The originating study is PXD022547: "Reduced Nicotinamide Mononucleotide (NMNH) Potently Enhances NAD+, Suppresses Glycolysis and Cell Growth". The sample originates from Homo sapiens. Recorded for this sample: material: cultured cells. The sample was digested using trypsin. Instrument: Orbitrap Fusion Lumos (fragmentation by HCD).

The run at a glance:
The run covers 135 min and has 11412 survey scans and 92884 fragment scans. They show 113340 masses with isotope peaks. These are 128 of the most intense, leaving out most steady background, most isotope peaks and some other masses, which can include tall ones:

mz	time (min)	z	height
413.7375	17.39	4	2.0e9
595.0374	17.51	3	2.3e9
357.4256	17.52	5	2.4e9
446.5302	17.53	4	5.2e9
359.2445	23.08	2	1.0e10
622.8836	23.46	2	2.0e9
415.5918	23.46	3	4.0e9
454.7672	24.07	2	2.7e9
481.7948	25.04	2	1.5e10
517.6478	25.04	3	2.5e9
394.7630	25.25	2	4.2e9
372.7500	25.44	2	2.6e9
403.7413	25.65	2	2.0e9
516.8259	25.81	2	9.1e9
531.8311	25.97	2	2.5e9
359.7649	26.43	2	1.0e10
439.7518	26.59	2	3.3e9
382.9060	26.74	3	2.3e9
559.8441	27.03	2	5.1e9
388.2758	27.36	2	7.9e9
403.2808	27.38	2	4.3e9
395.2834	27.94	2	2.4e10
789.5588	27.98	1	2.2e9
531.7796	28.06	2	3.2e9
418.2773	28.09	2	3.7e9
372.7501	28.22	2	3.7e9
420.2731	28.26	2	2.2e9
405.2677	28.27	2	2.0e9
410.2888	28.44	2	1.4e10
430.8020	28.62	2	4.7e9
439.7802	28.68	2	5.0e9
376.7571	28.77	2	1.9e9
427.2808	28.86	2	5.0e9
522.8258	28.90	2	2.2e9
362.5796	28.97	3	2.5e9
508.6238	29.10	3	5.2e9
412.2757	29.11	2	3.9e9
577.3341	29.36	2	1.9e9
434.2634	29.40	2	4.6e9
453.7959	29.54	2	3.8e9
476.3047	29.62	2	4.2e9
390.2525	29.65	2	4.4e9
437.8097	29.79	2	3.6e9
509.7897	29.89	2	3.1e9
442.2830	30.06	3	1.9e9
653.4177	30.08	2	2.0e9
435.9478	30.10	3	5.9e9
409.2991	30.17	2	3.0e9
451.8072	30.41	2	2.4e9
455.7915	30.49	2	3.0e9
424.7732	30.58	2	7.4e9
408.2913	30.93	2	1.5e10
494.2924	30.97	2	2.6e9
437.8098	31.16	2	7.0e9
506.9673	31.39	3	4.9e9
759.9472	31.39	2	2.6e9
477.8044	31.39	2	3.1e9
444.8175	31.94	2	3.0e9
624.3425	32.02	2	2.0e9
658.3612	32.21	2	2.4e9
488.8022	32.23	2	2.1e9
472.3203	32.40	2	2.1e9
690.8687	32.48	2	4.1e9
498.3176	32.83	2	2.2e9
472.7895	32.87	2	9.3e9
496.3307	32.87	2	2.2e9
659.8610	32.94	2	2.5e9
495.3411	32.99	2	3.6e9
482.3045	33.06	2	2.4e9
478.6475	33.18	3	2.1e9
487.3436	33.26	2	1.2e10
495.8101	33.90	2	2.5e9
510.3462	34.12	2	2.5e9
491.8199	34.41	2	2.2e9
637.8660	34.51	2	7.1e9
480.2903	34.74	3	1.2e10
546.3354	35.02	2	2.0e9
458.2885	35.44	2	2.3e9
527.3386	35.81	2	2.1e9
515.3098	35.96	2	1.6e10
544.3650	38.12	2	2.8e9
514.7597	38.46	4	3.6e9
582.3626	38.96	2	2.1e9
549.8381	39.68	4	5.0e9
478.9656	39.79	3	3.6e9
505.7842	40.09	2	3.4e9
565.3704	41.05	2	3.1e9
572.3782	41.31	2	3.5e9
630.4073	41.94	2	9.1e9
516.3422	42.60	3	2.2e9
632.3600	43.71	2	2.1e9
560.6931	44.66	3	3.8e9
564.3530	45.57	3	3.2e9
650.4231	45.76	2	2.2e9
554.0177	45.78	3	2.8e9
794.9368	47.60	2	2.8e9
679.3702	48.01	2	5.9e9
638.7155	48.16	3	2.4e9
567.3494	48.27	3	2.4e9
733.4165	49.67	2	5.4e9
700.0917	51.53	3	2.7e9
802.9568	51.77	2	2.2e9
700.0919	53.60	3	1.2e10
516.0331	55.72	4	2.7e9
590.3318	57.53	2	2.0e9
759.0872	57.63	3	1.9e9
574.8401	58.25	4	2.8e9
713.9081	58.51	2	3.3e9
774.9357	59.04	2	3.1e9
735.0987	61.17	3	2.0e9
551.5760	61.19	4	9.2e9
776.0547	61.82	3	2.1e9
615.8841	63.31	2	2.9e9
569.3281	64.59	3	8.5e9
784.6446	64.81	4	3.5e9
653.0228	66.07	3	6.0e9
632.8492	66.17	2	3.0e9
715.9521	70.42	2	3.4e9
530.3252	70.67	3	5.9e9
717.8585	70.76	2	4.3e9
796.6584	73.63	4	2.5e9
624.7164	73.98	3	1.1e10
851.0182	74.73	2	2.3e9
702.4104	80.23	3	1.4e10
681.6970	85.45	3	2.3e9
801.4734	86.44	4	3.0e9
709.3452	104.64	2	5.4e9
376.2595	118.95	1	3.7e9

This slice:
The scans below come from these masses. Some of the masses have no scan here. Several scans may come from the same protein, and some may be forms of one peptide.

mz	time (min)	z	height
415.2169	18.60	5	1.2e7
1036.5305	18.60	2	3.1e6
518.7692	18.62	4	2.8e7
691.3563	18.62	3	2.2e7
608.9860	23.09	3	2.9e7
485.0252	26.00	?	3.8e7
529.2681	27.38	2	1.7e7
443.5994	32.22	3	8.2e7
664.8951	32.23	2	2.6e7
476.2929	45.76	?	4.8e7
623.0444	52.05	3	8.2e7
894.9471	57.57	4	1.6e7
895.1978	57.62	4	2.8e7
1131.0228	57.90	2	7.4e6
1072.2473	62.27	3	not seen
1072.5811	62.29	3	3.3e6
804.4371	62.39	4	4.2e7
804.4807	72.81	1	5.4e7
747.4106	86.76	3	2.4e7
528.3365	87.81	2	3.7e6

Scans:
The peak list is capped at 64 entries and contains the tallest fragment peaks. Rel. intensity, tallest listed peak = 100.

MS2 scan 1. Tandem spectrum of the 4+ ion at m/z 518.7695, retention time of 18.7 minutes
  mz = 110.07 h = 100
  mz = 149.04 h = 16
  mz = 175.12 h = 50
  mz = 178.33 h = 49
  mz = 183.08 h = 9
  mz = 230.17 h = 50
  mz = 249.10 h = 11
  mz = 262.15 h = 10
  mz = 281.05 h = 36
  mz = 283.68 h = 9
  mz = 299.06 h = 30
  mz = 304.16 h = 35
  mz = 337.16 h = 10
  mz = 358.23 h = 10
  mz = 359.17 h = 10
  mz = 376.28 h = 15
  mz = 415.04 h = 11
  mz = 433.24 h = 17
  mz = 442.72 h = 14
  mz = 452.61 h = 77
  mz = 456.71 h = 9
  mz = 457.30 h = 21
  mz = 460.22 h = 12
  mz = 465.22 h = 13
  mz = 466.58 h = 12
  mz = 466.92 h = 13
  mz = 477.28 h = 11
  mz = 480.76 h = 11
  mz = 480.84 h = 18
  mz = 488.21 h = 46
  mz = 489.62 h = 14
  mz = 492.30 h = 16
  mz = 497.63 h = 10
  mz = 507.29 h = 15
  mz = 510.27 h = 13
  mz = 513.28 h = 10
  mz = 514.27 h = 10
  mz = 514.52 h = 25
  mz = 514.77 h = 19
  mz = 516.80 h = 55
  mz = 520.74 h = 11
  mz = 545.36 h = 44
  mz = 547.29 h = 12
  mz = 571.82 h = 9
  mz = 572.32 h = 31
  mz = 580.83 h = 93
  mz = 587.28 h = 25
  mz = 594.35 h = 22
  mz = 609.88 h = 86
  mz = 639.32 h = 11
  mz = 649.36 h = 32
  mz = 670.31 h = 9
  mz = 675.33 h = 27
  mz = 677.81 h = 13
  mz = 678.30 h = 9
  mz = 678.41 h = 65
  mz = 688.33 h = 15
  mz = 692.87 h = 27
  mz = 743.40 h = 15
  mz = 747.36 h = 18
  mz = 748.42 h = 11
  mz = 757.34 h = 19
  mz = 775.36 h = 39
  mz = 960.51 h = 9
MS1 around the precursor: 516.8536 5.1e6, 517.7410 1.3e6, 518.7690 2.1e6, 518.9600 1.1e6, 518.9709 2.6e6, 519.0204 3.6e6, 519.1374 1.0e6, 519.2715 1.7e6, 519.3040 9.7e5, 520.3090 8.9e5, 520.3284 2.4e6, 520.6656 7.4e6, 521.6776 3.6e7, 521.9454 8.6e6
Fragment annotation: imm H = 110.07, y1 = 175.12, tag ion = 230.17, y2 = 304.16, b3 = 359.17, y8^3 = 433.24, b8^2 = 456.71, a4 = 460.22, b10^3 = 466.58, b10^3 isotope = 466.92, b4 = 488.21, parent-18^4 = 514.27, y6^2 = 516.80, b9^2 = 520.74, b12^3 = 547.29, y7-18^2 = 571.82, y7-17^2 = 572.32, y7^2 = 580.83, b5 = 587.28, y8^2 = 649.36, b6-18 = 670.31, y5 = 675.33, b6 = 688.33, y9^2 = 692.87, y10^2 = 743.40, a7 = 747.36, b7-18 = 757.34, b7 = 775.36
Top hit: SRDEVTSHQK(+229.16)LEEER (prob. 0.99)

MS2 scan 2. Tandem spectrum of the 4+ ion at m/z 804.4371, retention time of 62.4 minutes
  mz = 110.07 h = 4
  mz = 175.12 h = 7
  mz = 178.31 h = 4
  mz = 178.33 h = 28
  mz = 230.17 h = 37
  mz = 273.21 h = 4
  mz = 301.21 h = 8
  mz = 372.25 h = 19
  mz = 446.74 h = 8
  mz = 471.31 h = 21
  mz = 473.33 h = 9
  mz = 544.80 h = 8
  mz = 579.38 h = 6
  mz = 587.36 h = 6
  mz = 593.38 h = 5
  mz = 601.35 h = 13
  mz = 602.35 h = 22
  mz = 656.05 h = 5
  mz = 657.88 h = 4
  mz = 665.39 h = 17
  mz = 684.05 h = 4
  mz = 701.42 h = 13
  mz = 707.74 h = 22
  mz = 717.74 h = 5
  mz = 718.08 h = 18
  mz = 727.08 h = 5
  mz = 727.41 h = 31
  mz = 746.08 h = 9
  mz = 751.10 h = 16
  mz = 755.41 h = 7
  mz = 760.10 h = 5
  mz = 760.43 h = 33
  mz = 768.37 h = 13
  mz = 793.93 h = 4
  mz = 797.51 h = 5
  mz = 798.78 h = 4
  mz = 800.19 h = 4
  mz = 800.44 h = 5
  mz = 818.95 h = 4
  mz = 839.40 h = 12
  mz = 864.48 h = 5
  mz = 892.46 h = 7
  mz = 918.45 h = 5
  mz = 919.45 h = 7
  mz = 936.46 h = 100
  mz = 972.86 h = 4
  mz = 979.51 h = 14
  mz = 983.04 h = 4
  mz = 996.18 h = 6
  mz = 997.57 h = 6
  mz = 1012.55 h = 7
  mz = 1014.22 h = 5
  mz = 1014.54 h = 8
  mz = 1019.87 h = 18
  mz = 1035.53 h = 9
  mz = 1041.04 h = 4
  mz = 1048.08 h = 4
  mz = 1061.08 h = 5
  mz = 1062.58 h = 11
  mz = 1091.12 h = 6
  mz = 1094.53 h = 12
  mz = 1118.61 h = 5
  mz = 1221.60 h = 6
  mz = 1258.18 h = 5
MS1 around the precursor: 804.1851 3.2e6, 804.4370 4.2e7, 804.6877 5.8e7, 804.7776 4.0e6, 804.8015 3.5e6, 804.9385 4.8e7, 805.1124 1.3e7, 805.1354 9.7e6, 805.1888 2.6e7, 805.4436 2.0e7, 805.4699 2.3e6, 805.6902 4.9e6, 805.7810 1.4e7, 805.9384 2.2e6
Fragment annotation: y1 = 175.12, tag ion = 230.17, a1 = 273.21, b1 = 301.21, b2 = 372.25, b3 = 471.31, b4 = 602.35, b12^3 = 665.39, y15^3 = 684.05, b5 = 701.42, y16^3 = 707.74, b13^3 = 727.41, y17^3 = 746.08, b14^3 = 760.43, y8 = 768.37, parent-17^4 = 800.19, parent-17^4 isotope = 800.44, y9 = 839.40, b6 = 864.48, y10-18 = 918.45, y10 = 936.46, b7 = 979.51, b12^2 = 997.57, b23^3 = 1014.22, y11 = 1035.53, b8 = 1094.53, y17^2 = 1118.61, y12 = 1221.60
Top hit: (+229.16)-AAVMVYDDANK(+229.16)K(+229.16)WVPAGGSTGFSR (prob. 0.99)

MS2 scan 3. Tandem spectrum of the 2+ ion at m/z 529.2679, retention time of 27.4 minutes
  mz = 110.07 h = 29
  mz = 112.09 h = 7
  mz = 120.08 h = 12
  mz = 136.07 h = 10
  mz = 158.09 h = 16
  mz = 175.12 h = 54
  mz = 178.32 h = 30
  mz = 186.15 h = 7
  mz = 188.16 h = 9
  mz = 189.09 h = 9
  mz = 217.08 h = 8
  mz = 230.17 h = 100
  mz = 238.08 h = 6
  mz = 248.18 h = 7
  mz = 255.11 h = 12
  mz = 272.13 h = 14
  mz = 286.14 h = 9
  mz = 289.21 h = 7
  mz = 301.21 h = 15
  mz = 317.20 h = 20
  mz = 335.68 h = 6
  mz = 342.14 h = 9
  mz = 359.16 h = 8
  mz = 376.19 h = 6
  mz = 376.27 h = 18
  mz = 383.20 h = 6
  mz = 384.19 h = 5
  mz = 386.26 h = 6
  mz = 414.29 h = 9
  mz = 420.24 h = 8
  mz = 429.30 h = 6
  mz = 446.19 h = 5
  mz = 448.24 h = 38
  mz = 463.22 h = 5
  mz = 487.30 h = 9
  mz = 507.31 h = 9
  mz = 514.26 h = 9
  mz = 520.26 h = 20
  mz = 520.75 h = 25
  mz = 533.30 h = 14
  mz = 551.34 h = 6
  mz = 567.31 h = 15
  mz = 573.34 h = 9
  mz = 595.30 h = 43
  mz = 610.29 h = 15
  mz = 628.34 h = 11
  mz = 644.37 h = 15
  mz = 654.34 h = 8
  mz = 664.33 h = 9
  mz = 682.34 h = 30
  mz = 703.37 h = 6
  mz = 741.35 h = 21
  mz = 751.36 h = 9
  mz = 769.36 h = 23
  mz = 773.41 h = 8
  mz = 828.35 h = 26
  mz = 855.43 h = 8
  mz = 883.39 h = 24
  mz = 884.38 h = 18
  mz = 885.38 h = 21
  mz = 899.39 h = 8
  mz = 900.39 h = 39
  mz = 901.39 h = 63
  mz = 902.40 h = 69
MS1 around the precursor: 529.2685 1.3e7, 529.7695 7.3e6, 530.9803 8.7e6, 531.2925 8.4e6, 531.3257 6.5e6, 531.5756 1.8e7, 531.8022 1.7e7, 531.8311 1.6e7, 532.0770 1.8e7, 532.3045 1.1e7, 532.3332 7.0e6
Fragment annotation: imm R-17 = 112.09, imm F = 120.08, y1-17 = 158.09, y1 = 175.12, tag ion = 230.17, y2-17 = 272.13, a1 = 289.21, b1 = 317.20, y3-17 = 359.16, y3 = 376.19, a2 = 420.24, y4-17 = 446.19, b2 = 448.24, y4 = 463.22, parent-18^2 = 520.26, parent-17^2 = 520.75, a3 = 567.31, b3 = 595.30, y5 = 610.29, a4 = 654.34, b4-18 = 664.33, b4 = 682.34, b5-18 = 751.36, b5 = 769.36
Top hit: (+229.16)-SMFSSNR (prob. 0.99)
Likely also present: (+229.16)-TIEAEAAHGTVTR (3+), giving y5 = 533.30, b3 = 573.34, b4 = 644.37, b5 = 773.41

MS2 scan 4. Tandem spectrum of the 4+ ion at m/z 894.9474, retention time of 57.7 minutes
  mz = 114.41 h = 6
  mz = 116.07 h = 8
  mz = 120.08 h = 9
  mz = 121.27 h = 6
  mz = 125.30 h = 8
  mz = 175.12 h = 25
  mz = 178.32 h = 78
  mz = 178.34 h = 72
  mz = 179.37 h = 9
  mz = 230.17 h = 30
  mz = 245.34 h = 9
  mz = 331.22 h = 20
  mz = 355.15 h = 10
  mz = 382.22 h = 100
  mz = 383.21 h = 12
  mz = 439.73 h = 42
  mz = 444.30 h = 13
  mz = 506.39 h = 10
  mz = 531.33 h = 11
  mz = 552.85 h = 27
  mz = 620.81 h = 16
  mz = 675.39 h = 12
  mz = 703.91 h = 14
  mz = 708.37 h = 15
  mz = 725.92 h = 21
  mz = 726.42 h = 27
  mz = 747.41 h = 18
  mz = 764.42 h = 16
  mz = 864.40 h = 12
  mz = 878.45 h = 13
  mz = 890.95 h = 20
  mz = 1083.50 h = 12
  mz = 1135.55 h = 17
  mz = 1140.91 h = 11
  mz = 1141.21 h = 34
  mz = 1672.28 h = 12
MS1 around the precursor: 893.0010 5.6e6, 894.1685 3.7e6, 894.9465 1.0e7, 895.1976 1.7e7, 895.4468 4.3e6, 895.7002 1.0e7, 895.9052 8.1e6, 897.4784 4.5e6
Fragment annotation: imm F = 120.08, y1 = 175.12, tag ion = 230.17, b1 = 331.22, y6^2 = 382.22, y7^2 = 439.73, b2 = 444.30, b3 = 531.33, b6^2 = 552.85, b9^2 = 675.39, b10^2 = 725.92, b10^2 isotope = 726.42, b5 = 747.41, y7 = 878.45
Top hit: (+229.16)-TISSEK(+229.16)ASSTPSSETQEEFVDDFRVGER (prob. 0.90)

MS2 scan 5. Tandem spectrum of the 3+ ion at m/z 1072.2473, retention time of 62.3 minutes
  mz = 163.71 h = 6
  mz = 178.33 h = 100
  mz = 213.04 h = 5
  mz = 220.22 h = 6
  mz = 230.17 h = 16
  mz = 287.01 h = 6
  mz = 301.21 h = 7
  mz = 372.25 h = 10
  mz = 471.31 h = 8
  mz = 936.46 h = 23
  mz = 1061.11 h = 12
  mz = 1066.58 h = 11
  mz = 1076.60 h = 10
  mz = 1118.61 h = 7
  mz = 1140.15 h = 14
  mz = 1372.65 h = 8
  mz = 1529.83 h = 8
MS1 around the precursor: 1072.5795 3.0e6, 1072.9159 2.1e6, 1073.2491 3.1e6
The same neutral mass as scan 2, at another charge and at about the same time. Recurring here: that scan's b1, b2, b3, y10 and y17^2.
Fragment annotation: tag ion = 230.17, b1 = 301.21, b2 = 372.25, b3 = 471.31, y10 = 936.46, y16^2 = 1061.11, parent-17^3 = 1066.58, y17^2 = 1118.61, b14^2 = 1140.15
Top hit: (+229.16)-AAVMVYDDANK(+229.16)K(+229.16)WVPAGGSTGFSR (prob. 0.90)

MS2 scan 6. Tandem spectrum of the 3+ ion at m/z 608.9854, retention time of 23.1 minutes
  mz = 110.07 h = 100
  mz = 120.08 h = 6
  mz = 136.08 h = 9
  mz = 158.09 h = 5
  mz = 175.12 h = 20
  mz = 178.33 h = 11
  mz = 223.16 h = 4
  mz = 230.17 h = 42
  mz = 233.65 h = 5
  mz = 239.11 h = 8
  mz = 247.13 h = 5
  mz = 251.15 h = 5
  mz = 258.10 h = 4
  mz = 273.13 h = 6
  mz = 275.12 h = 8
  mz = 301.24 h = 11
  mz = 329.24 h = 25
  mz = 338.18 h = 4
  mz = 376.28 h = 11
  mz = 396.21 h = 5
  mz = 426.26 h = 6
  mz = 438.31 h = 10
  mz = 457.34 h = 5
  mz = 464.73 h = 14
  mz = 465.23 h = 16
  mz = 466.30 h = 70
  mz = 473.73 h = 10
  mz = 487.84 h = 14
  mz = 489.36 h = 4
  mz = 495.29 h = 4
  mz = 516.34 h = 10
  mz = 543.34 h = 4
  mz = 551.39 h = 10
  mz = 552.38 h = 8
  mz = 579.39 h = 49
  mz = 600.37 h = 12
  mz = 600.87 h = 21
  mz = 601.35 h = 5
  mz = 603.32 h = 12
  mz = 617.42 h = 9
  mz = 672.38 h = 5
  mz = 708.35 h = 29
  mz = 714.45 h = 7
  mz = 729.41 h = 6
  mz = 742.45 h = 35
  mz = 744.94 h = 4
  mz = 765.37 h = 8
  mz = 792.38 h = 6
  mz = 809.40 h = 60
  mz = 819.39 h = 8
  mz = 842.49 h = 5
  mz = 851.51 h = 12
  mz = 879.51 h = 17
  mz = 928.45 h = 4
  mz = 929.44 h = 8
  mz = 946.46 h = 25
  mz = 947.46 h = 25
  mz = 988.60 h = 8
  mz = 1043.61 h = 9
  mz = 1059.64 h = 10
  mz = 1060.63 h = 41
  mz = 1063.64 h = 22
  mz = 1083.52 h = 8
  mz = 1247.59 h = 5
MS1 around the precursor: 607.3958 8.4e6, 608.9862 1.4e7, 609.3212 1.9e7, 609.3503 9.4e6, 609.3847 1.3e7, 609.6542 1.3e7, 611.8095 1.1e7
Fragment annotation: imm H = 110.07, imm F = 120.08, imm Y = 136.08, y1-17 = 158.09, y1 = 175.12, HI-28 internal = 223.16, tag ion = 230.17, b2^2 = 233.65, HT internal = 239.11, HH-28 internal = 247.13, HI internal = 251.15, HH internal = 275.12, a1 = 301.24, b1 = 329.24, a2 = 438.31, y8-18^2 = 464.73, y8-18^2 isotope = 465.23, b2 = 466.30, y8^2 = 473.73, a3 = 551.39, b3 = 579.39, parent-17^3 = 603.32, y6 = 708.35, a4 = 714.45, b4 = 742.45, y7 = 809.40, a5 = 851.51, b5 = 879.51, y8-18 = 928.45, y8-17 = 929.44, y8 = 946.46, y8 isotope = 947.46, y9 = 1083.52
Top hit: (+229.16)-VHIYHHTGNNTFR (prob. 0.99)

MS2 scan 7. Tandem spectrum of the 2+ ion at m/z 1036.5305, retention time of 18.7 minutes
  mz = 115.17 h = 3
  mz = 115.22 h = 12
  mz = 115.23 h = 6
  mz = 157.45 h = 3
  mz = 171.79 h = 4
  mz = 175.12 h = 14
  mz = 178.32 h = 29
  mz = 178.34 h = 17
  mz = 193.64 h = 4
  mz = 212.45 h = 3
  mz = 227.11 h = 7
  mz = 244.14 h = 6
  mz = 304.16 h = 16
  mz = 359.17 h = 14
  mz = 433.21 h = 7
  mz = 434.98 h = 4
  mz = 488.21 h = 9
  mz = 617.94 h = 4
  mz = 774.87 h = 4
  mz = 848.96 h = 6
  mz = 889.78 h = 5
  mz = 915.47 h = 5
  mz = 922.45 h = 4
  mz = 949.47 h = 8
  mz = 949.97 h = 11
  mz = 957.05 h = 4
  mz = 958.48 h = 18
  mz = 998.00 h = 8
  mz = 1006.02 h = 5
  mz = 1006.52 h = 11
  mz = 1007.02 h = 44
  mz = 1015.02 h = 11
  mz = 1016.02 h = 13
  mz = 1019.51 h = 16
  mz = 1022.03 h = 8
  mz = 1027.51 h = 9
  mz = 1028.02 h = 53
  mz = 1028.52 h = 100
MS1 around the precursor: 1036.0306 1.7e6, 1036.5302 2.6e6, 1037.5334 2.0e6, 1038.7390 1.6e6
Same neutral mass as scan 1, in a different charge state and at about the same time. Shared peaks include scan 1's b3, b4, y1 and y2.
Fragment annotation: y1 = 175.12, b2-17 = 227.11, b2 = 244.14, y2 = 304.16, b3 = 359.17, y3 = 433.21, b4 = 488.21, b14^2 = 949.47, b14^2 isotope = 949.97, parent-18^2 = 1027.51, parent-17^2 = 1028.02, parent-17^2 isotope = 1028.52
Top hit: SRDEVTSHQK(+229.16)LEEER (prob. 0.85)

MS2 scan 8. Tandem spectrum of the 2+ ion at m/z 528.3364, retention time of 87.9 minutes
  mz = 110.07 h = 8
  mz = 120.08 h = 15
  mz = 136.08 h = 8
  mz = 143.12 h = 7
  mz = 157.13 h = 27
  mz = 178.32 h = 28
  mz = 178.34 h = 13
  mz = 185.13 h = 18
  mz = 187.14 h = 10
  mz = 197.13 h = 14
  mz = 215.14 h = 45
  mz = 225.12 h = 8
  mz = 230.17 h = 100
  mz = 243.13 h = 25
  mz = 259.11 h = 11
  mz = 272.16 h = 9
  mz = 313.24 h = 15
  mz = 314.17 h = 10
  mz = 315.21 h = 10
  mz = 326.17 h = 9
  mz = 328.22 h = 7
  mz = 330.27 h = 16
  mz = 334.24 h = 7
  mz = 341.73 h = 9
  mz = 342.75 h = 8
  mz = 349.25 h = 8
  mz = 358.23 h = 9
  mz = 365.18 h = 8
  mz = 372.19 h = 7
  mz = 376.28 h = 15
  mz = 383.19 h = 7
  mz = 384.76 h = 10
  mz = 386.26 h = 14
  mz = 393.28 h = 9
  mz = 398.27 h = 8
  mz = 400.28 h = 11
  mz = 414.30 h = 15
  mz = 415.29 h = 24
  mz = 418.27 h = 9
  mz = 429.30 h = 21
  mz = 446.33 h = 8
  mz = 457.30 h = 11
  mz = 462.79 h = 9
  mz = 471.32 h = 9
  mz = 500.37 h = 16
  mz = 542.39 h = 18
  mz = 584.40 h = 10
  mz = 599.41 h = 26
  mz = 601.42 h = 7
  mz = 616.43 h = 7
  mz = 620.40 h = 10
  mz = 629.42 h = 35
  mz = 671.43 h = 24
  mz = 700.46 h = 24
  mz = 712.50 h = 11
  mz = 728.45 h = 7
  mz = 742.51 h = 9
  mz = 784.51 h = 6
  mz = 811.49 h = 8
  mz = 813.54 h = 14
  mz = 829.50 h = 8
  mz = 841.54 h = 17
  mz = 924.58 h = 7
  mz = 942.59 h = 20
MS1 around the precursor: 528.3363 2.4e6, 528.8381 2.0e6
Fragment annotation: nothing assigned
Top hit: none found

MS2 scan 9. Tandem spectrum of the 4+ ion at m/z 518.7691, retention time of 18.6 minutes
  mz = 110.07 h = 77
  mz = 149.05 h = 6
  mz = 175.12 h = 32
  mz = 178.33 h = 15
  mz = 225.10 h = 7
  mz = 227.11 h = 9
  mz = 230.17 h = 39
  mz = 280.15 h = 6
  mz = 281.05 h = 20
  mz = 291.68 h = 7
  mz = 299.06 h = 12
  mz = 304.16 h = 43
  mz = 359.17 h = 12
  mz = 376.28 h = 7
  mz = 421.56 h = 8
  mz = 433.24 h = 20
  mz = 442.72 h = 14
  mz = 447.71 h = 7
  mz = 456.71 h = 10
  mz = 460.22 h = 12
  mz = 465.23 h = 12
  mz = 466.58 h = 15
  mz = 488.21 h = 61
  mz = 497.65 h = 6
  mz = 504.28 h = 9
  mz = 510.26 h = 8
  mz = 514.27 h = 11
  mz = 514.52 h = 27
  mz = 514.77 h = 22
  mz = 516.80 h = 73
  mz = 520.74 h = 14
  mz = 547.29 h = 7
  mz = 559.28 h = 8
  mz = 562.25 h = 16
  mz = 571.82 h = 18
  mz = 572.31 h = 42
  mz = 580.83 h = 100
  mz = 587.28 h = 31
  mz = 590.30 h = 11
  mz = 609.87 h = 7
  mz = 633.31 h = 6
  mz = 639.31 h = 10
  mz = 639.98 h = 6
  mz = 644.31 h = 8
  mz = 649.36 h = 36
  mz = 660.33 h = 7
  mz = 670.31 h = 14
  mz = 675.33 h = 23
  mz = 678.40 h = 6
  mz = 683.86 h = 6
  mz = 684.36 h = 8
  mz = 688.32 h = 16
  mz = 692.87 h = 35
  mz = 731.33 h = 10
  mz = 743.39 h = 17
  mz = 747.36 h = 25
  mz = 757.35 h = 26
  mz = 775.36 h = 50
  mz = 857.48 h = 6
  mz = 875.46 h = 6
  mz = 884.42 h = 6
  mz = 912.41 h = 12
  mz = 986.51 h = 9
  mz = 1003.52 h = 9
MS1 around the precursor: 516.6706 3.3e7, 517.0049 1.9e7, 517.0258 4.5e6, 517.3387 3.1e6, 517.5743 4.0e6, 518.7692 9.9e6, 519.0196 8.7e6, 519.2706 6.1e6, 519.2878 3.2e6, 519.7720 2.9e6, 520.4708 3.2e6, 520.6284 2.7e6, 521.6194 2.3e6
Same neutral mass as scan 7, in a different charge state and at about the same time. Recurring here: that scan's b3, b4, y1 and y2.
Fragment annotation: imm H = 110.07, y1 = 175.12, SH internal = 225.10, b2-17 = 227.11, tag ion = 230.17, y2 = 304.16, b3 = 359.17, y8^3 = 433.24, b8-18^2 = 447.71, b8^2 = 456.71, a4 = 460.22, b10^3 = 466.58, b4 = 488.21, b11^3 = 504.28, parent-18^4 = 514.27, parent-17^4 = 514.52, parent-17^4 isotope = 514.77, y6^2 = 516.80, b9^2 = 520.74, b12^3 = 547.29, a5 = 559.28, y4 = 562.25, y7-18^2 = 571.82, y7-17^2 = 572.31, y7^2 = 580.83, b5 = 587.28, b13^3 = 590.30, b14^3 = 633.31, y8^2 = 649.36, a6 = 660.33, b6-18 = 670.31, y5 = 675.33, y9-18^2 = 683.86, y9-17^2 = 684.36, b6 = 688.32, y9^2 = 692.87, y10^2 = 743.39, a7 = 747.36, b7-18 = 757.35, b7 = 775.36, a8 = 884.42, b8 = 912.41
Top hit: SRDEVTSHQK(+229.16)LEEER (prob. 0.99)

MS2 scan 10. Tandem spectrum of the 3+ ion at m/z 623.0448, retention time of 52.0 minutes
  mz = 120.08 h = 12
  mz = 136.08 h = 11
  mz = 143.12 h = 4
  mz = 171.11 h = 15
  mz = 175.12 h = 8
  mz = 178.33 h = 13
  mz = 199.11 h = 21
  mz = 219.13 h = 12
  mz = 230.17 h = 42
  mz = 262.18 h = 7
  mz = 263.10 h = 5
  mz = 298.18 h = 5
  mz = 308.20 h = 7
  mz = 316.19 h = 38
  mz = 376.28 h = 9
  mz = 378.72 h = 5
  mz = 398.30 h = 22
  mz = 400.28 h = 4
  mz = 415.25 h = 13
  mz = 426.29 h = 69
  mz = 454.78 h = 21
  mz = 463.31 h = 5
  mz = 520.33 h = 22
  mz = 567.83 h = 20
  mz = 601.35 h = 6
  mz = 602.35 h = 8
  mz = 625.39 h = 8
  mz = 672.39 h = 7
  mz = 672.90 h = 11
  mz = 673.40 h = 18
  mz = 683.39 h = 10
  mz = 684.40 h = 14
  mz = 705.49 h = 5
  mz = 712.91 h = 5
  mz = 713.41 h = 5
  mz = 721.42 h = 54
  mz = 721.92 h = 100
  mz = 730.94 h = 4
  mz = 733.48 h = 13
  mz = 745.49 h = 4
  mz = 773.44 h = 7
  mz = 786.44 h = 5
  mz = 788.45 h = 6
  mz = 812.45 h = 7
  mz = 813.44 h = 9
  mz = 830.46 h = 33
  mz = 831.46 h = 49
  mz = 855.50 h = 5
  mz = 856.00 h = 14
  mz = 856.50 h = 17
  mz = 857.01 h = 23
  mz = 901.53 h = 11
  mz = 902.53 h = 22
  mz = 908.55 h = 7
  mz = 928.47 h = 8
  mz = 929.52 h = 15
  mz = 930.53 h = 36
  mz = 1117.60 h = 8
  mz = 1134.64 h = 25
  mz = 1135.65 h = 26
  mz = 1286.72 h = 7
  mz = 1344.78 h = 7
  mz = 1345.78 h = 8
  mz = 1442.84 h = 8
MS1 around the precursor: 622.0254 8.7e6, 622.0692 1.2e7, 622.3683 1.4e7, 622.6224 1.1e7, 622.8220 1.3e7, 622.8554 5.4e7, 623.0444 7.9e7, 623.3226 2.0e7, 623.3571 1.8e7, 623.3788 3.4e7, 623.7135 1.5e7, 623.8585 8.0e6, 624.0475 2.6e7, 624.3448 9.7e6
Fragment annotation: imm Y = 136.08, y1 = 175.12, tag ion = 230.17, PPL internal = 308.20, a2 = 398.30, b2 = 426.29, y6^2 = 454.78, y8^2 = 567.83, y10^2 = 672.90, y10^2 isotope = 673.40, a5 = 705.49, y11-17^2 = 712.91, y11-17^2 isotope = 713.41, y11^2 = 721.42, b5 = 733.48, y5 = 745.49, y6 = 908.55, y8 = 1134.64, y8 isotope = 1135.65, y10 = 1344.78, y10 isotope = 1345.78
Top hit: (+229.16)-PVPPLPEYGGK(+229.16)VR (prob. 0.99)

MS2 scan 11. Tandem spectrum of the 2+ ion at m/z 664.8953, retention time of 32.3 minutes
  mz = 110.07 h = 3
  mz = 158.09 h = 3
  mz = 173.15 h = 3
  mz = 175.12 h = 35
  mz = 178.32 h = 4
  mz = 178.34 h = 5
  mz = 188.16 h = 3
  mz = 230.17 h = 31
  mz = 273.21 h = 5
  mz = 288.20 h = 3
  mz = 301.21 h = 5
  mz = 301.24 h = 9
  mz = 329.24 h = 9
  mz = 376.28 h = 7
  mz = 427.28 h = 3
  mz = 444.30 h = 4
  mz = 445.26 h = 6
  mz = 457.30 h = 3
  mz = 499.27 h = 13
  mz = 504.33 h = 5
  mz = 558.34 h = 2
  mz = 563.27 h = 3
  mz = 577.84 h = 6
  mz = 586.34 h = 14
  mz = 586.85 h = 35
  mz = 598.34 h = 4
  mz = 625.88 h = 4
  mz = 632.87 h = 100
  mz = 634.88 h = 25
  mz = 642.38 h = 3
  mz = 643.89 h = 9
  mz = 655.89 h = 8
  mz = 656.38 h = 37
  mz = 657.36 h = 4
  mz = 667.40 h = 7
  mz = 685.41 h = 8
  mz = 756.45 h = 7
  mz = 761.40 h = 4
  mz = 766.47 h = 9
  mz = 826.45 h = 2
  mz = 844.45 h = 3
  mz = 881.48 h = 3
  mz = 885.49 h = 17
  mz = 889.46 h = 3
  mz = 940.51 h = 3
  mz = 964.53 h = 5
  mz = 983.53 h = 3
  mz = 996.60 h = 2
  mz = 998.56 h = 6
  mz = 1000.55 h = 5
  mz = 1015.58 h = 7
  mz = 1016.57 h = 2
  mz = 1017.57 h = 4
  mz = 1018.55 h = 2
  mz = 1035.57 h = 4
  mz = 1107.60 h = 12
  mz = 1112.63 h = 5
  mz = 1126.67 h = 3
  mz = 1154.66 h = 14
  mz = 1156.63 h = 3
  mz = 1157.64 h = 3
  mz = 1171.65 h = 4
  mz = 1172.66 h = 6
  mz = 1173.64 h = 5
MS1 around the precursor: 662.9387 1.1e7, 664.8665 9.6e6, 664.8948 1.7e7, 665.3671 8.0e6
Fragment annotation: y1-17 = 158.09, y1 = 175.12, tag ion = 230.17, a1 = 301.24, b1 = 329.24, y3-17 = 427.28, y3 = 444.30, b2 = 457.30, a3 = 558.34, b8^2 = 577.84, b3 = 586.34, parent-18^2 = 655.89, parent-17^2 = 656.38, b4-18 = 667.40, b4 = 685.41, b5 = 756.45, b6 = 885.49, y8-17 = 983.53, b7 = 998.56, y8 = 1000.55, a8 = 1126.67, b8 = 1154.66
Top hit: (+229.16)-VQEVAELRR (prob. 0.99)

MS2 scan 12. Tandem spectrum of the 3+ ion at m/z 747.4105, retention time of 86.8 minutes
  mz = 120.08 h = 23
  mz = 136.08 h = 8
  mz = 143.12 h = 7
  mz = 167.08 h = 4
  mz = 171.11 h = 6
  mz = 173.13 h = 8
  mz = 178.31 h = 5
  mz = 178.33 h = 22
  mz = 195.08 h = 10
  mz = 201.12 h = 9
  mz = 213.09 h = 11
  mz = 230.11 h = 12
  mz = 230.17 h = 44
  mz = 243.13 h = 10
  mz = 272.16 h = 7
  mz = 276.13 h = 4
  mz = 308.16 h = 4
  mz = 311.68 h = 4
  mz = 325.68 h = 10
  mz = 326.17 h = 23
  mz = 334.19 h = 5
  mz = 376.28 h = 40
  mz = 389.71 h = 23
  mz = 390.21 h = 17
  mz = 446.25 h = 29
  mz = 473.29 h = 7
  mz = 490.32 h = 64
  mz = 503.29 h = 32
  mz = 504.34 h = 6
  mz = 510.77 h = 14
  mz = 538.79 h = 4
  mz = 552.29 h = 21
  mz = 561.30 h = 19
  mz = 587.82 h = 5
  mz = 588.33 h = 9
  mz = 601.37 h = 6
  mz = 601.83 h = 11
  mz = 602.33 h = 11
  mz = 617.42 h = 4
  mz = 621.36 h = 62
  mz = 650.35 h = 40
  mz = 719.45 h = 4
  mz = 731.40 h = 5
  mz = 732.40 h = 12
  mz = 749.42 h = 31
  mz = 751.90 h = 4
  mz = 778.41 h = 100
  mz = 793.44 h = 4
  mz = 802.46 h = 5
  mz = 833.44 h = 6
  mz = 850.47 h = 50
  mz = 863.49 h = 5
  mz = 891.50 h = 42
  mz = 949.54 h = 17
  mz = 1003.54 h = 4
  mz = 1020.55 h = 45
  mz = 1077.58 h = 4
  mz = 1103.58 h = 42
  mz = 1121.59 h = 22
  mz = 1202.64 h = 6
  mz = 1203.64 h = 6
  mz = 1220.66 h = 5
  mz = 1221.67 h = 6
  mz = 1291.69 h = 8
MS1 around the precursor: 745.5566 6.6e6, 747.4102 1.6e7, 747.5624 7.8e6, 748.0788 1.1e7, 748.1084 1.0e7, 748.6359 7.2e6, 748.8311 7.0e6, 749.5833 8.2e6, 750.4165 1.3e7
Fragment annotation: imm F = 120.08, VA-28 internal = 143.12, VA internal = 171.11, TV-28 internal = 173.13, TV internal = 201.12, TQ internal = 230.11, tag ion = 230.17, LE internal = 243.13, TVA internal = 272.16, FQ internal = 276.13, y1 = 376.28, y2-17 = 473.29, y2 = 490.32, b2 = 503.29, y3 = 621.36, b3 = 650.35, y4-17 = 732.40, y4 = 749.42, b4 = 778.41, y5-17 = 833.44, y5 = 850.47, b5 = 891.50, y6 = 949.54, y7-17 = 1003.54, b7-18 = 1103.58, b7 = 1121.59, b8-18 = 1202.64, b8-17 = 1203.64, b8 = 1220.66, b8 isotope = 1221.67, b9 = 1291.69
Top hit: (+229.16)-C(+57.02)LFQLETVAVTQMNK(+229.16) (prob. 0.99)

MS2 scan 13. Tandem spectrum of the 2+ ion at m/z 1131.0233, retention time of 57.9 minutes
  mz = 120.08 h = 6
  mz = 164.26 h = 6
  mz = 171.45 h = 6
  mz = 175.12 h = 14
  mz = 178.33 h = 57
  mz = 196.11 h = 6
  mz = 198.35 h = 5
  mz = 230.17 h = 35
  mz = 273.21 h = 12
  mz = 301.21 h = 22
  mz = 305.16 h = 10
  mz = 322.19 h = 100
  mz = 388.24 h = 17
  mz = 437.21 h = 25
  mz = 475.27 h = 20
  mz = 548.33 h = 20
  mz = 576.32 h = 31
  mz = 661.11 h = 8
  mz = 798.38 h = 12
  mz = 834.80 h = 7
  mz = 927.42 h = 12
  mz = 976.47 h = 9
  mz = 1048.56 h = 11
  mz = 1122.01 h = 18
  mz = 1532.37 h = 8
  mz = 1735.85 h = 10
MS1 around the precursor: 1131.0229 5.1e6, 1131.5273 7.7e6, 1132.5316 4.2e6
Fragment annotation: imm F = 120.08, y1 = 175.12, tag ion = 230.17, a1 = 273.21, b1 = 301.21, y2-17 = 305.16, y2 = 322.19, b2 = 388.24, y3 = 437.21, b3 = 475.27, a4 = 548.33, b4 = 576.32, y6 = 798.38, y7 = 927.42, b8 = 976.47, parent-18^2 = 1122.01
Top hit: (+229.16)-ASSTPSSETQEEFVDDFR (prob. 0.99)

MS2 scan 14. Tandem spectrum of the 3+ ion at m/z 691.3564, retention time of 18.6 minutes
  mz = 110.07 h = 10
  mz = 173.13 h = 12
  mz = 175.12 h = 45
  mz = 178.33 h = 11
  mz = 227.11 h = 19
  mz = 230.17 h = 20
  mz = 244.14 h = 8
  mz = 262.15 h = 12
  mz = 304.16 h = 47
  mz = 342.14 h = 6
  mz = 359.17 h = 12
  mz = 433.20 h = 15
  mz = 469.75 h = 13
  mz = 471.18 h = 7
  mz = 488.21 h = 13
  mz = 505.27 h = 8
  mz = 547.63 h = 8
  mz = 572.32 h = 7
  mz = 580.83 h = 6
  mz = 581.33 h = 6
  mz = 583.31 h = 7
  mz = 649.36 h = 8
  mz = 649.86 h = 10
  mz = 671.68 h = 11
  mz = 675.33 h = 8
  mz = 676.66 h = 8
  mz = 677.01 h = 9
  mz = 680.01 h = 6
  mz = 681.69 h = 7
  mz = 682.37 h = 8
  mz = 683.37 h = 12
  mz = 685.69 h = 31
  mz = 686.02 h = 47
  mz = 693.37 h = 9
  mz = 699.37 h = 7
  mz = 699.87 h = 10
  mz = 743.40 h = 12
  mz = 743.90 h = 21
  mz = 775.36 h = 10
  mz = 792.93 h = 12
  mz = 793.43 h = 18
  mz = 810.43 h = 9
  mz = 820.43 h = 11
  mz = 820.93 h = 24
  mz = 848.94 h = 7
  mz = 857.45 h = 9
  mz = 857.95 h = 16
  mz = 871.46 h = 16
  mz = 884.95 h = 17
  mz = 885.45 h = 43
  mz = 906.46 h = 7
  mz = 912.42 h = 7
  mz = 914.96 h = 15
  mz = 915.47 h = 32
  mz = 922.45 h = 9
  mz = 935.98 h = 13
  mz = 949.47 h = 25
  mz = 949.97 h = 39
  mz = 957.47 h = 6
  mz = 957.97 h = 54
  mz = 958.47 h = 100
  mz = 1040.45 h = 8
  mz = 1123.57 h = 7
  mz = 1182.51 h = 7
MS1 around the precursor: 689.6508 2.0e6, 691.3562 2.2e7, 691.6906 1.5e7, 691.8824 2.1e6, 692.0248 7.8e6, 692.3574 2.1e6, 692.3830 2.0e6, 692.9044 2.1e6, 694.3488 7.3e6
The same neutral mass as scan 9, at another charge and at about the same time. Recurring here: that scan's b7, b8, y1, y2, y5, y7^2, y8^2 and y10^2.
Fragment annotation: imm H = 110.07, y1 = 175.12, b2-17 = 227.11, tag ion = 230.17, b2 = 244.14, y2 = 304.16, b3-17 = 342.14, b3 = 359.17, y3 = 433.20, b4-17 = 471.18, b4 = 488.21, y7-17^2 = 572.32, y7^2 = 580.83, y7^2 isotope = 581.33, y8^2 = 649.36, y8^2 isotope = 649.86, y5 = 675.33, parent-17^3 = 685.69, parent-17^3 isotope = 686.02, b10^2 = 699.37, b10^2 isotope = 699.87, y10^2 = 743.40, b7 = 775.36, y11^2 = 792.93, y11^2 isotope = 793.43, b12^2 = 820.43, y12-17^2 = 848.94, y12^2 = 857.45, y12^2 isotope = 857.95, b13^2 = 884.95, y13-17^2 = 906.46, b8 = 912.42, y13^2 = 914.96, y13^2 isotope = 915.47, b14^2 = 949.47, b14^2 isotope = 949.97
Top hit: SRDEVTSHQK(+229.16)LEEER (prob. 0.99)

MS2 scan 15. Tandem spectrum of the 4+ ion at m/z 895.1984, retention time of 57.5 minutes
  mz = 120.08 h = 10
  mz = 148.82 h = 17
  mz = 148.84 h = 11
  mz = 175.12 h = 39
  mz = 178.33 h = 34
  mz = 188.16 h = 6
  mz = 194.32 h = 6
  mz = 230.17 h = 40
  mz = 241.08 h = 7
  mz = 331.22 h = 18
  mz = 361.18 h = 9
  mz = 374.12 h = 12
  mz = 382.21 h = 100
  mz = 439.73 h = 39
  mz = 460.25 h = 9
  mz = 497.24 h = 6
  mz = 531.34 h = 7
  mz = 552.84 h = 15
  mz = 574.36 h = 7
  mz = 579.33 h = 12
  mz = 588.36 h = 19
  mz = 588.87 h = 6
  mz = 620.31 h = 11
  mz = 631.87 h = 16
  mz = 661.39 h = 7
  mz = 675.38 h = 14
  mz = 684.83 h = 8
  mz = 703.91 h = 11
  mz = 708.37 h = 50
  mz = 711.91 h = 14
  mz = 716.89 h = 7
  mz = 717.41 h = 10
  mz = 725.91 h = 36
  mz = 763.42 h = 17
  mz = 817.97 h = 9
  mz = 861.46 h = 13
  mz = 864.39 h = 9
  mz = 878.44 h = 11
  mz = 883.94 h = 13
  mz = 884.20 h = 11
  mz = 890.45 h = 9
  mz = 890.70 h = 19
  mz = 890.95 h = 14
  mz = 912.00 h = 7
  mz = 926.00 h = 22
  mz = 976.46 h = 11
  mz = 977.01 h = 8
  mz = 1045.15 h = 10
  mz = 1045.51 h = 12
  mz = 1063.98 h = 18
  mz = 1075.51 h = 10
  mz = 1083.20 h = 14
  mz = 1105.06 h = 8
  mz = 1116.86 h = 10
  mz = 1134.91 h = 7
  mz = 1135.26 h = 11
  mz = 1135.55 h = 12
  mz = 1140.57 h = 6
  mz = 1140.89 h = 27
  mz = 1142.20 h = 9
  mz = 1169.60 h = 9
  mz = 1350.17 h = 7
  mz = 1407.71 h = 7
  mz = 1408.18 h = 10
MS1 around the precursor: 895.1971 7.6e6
Fragment annotation: imm F = 120.08, y1 = 175.12, tag ion = 230.17, b1 = 331.22, y3 = 361.18, y6^2 = 382.21, y7^2 = 439.73, y4 = 460.25, y8^2 = 497.24, b3 = 531.34, b6^2 = 552.84, b7^2 = 588.36, y10^2 = 620.31, b8^2 = 631.87, b9^2 = 675.38, y11^2 = 684.83, b10-17^2 = 717.41, b10^2 = 725.91, y6 = 763.42, b12^2 = 817.97, b13^2 = 861.46, y7 = 878.44, parent-18^4 = 890.45, parent-17^4 = 890.70, parent-17^4 isotope = 890.95, b14^2 = 926.00, y8-17 = 976.46, y26^3 = 1045.15, y18^2 = 1063.98, y9-17 = 1075.51, b17^2 = 1105.06, b27^3 = 1134.91, b18^2 = 1169.60, b21^2 = 1350.17, b22^2 = 1407.71
Top hit: (+229.16)-TISSEK(+229.16)ASSTPSSETQEEFVDDFRVGER via the M+1 peak (prob. 0.99)

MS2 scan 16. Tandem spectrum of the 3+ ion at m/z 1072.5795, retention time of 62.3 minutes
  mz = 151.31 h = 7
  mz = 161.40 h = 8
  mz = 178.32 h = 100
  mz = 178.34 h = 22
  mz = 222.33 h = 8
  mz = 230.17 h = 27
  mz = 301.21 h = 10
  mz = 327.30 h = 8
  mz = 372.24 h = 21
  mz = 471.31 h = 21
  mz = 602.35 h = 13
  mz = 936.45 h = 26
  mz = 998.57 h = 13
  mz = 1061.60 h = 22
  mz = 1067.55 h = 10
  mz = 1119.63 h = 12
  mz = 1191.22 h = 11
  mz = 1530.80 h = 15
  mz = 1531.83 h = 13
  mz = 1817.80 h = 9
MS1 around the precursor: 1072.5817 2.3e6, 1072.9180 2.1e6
Fragment annotation: tag ion = 230.17, b1 = 301.21, b2 = 372.24, b3 = 471.31, b4 = 602.35, y10 = 936.45
Top hit: (+229.16)-AAVMVYDDANK(+229.16)K(+229.16)WVPAGGSTGFSR via the M+1 peak (prob. 0.40) or (+229.16)-AAVMVYDDAN(+0.98)K(+229.16)K(+229.16)WVPAGGSTGFSR (prob. 0.20)

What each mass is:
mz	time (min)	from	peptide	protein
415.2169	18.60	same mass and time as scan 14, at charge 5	SRDEVTSHQK(+229.16)LEEER	CLIP1
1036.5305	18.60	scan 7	SRDEVTSHQK(+229.16)LEEER	CLIP1
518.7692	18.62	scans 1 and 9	SRDEVTSHQK(+229.16)LEEER	CLIP1
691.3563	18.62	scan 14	SRDEVTSHQK(+229.16)LEEER	CLIP1
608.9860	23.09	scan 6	(+229.16)-VHIYHHTGNNTFR	ENAH
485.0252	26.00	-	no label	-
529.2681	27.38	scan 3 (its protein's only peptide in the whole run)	(+229.16)-SMFSSNR	EZH2 (rests on one peptide)
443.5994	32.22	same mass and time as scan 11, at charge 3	(+229.16)-VQEVAELRR	CLIP1
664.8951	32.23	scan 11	(+229.16)-VQEVAELRR	CLIP1
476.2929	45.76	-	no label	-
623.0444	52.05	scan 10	(+229.16)-PVPPLPEYGGK(+229.16)VR	ATP5PB
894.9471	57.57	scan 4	(+229.16)-TISSEK(+229.16)ASSTPSSETQEEFVDDFRVGER	CLIP1
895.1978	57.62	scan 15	(+229.16)-TISSEK(+229.16)ASSTPSSETQEEFVDDFRVGER via the M+1 peak	CLIP1
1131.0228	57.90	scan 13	(+229.16)-ASSTPSSETQEEFVDDFR	CLIP1
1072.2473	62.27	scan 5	(+229.16)-AAVMVYDDANK(+229.16)K(+229.16)WVPAGGSTGFSR	ENAH
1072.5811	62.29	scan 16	(+229.16)-AAVMVYDDANK(+229.16)K(+229.16)WVPAGGSTGFSR via the M+1 peak (only a guess)	ENAH, if the peptide is right
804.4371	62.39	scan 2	(+229.16)-AAVMVYDDANK(+229.16)K(+229.16)WVPAGGSTGFSR	ENAH
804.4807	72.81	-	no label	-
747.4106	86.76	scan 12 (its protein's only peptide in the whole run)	(+229.16)-C(+57.02)LFQLETVAVTQMNK(+229.16)	ACTL8 (rests on one peptide)
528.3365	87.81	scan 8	no label	-

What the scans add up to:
- Scans 1, 4, 7, 9, 11, 13, 14 and 15: 4 peptides of CAP-Gly domain-containing linker protein 1 (CLIP1, P30622). These scans cover residues 36-63, 523-531 and 1189-1203 of its 1438 residues.
- Scans 2, 5 and 6: 2 peptides of Protein enabled homolog (ENAH, Q8N8S7). These scans cover residues 11-47 of its 591 residues. Scan 16 may belong here too.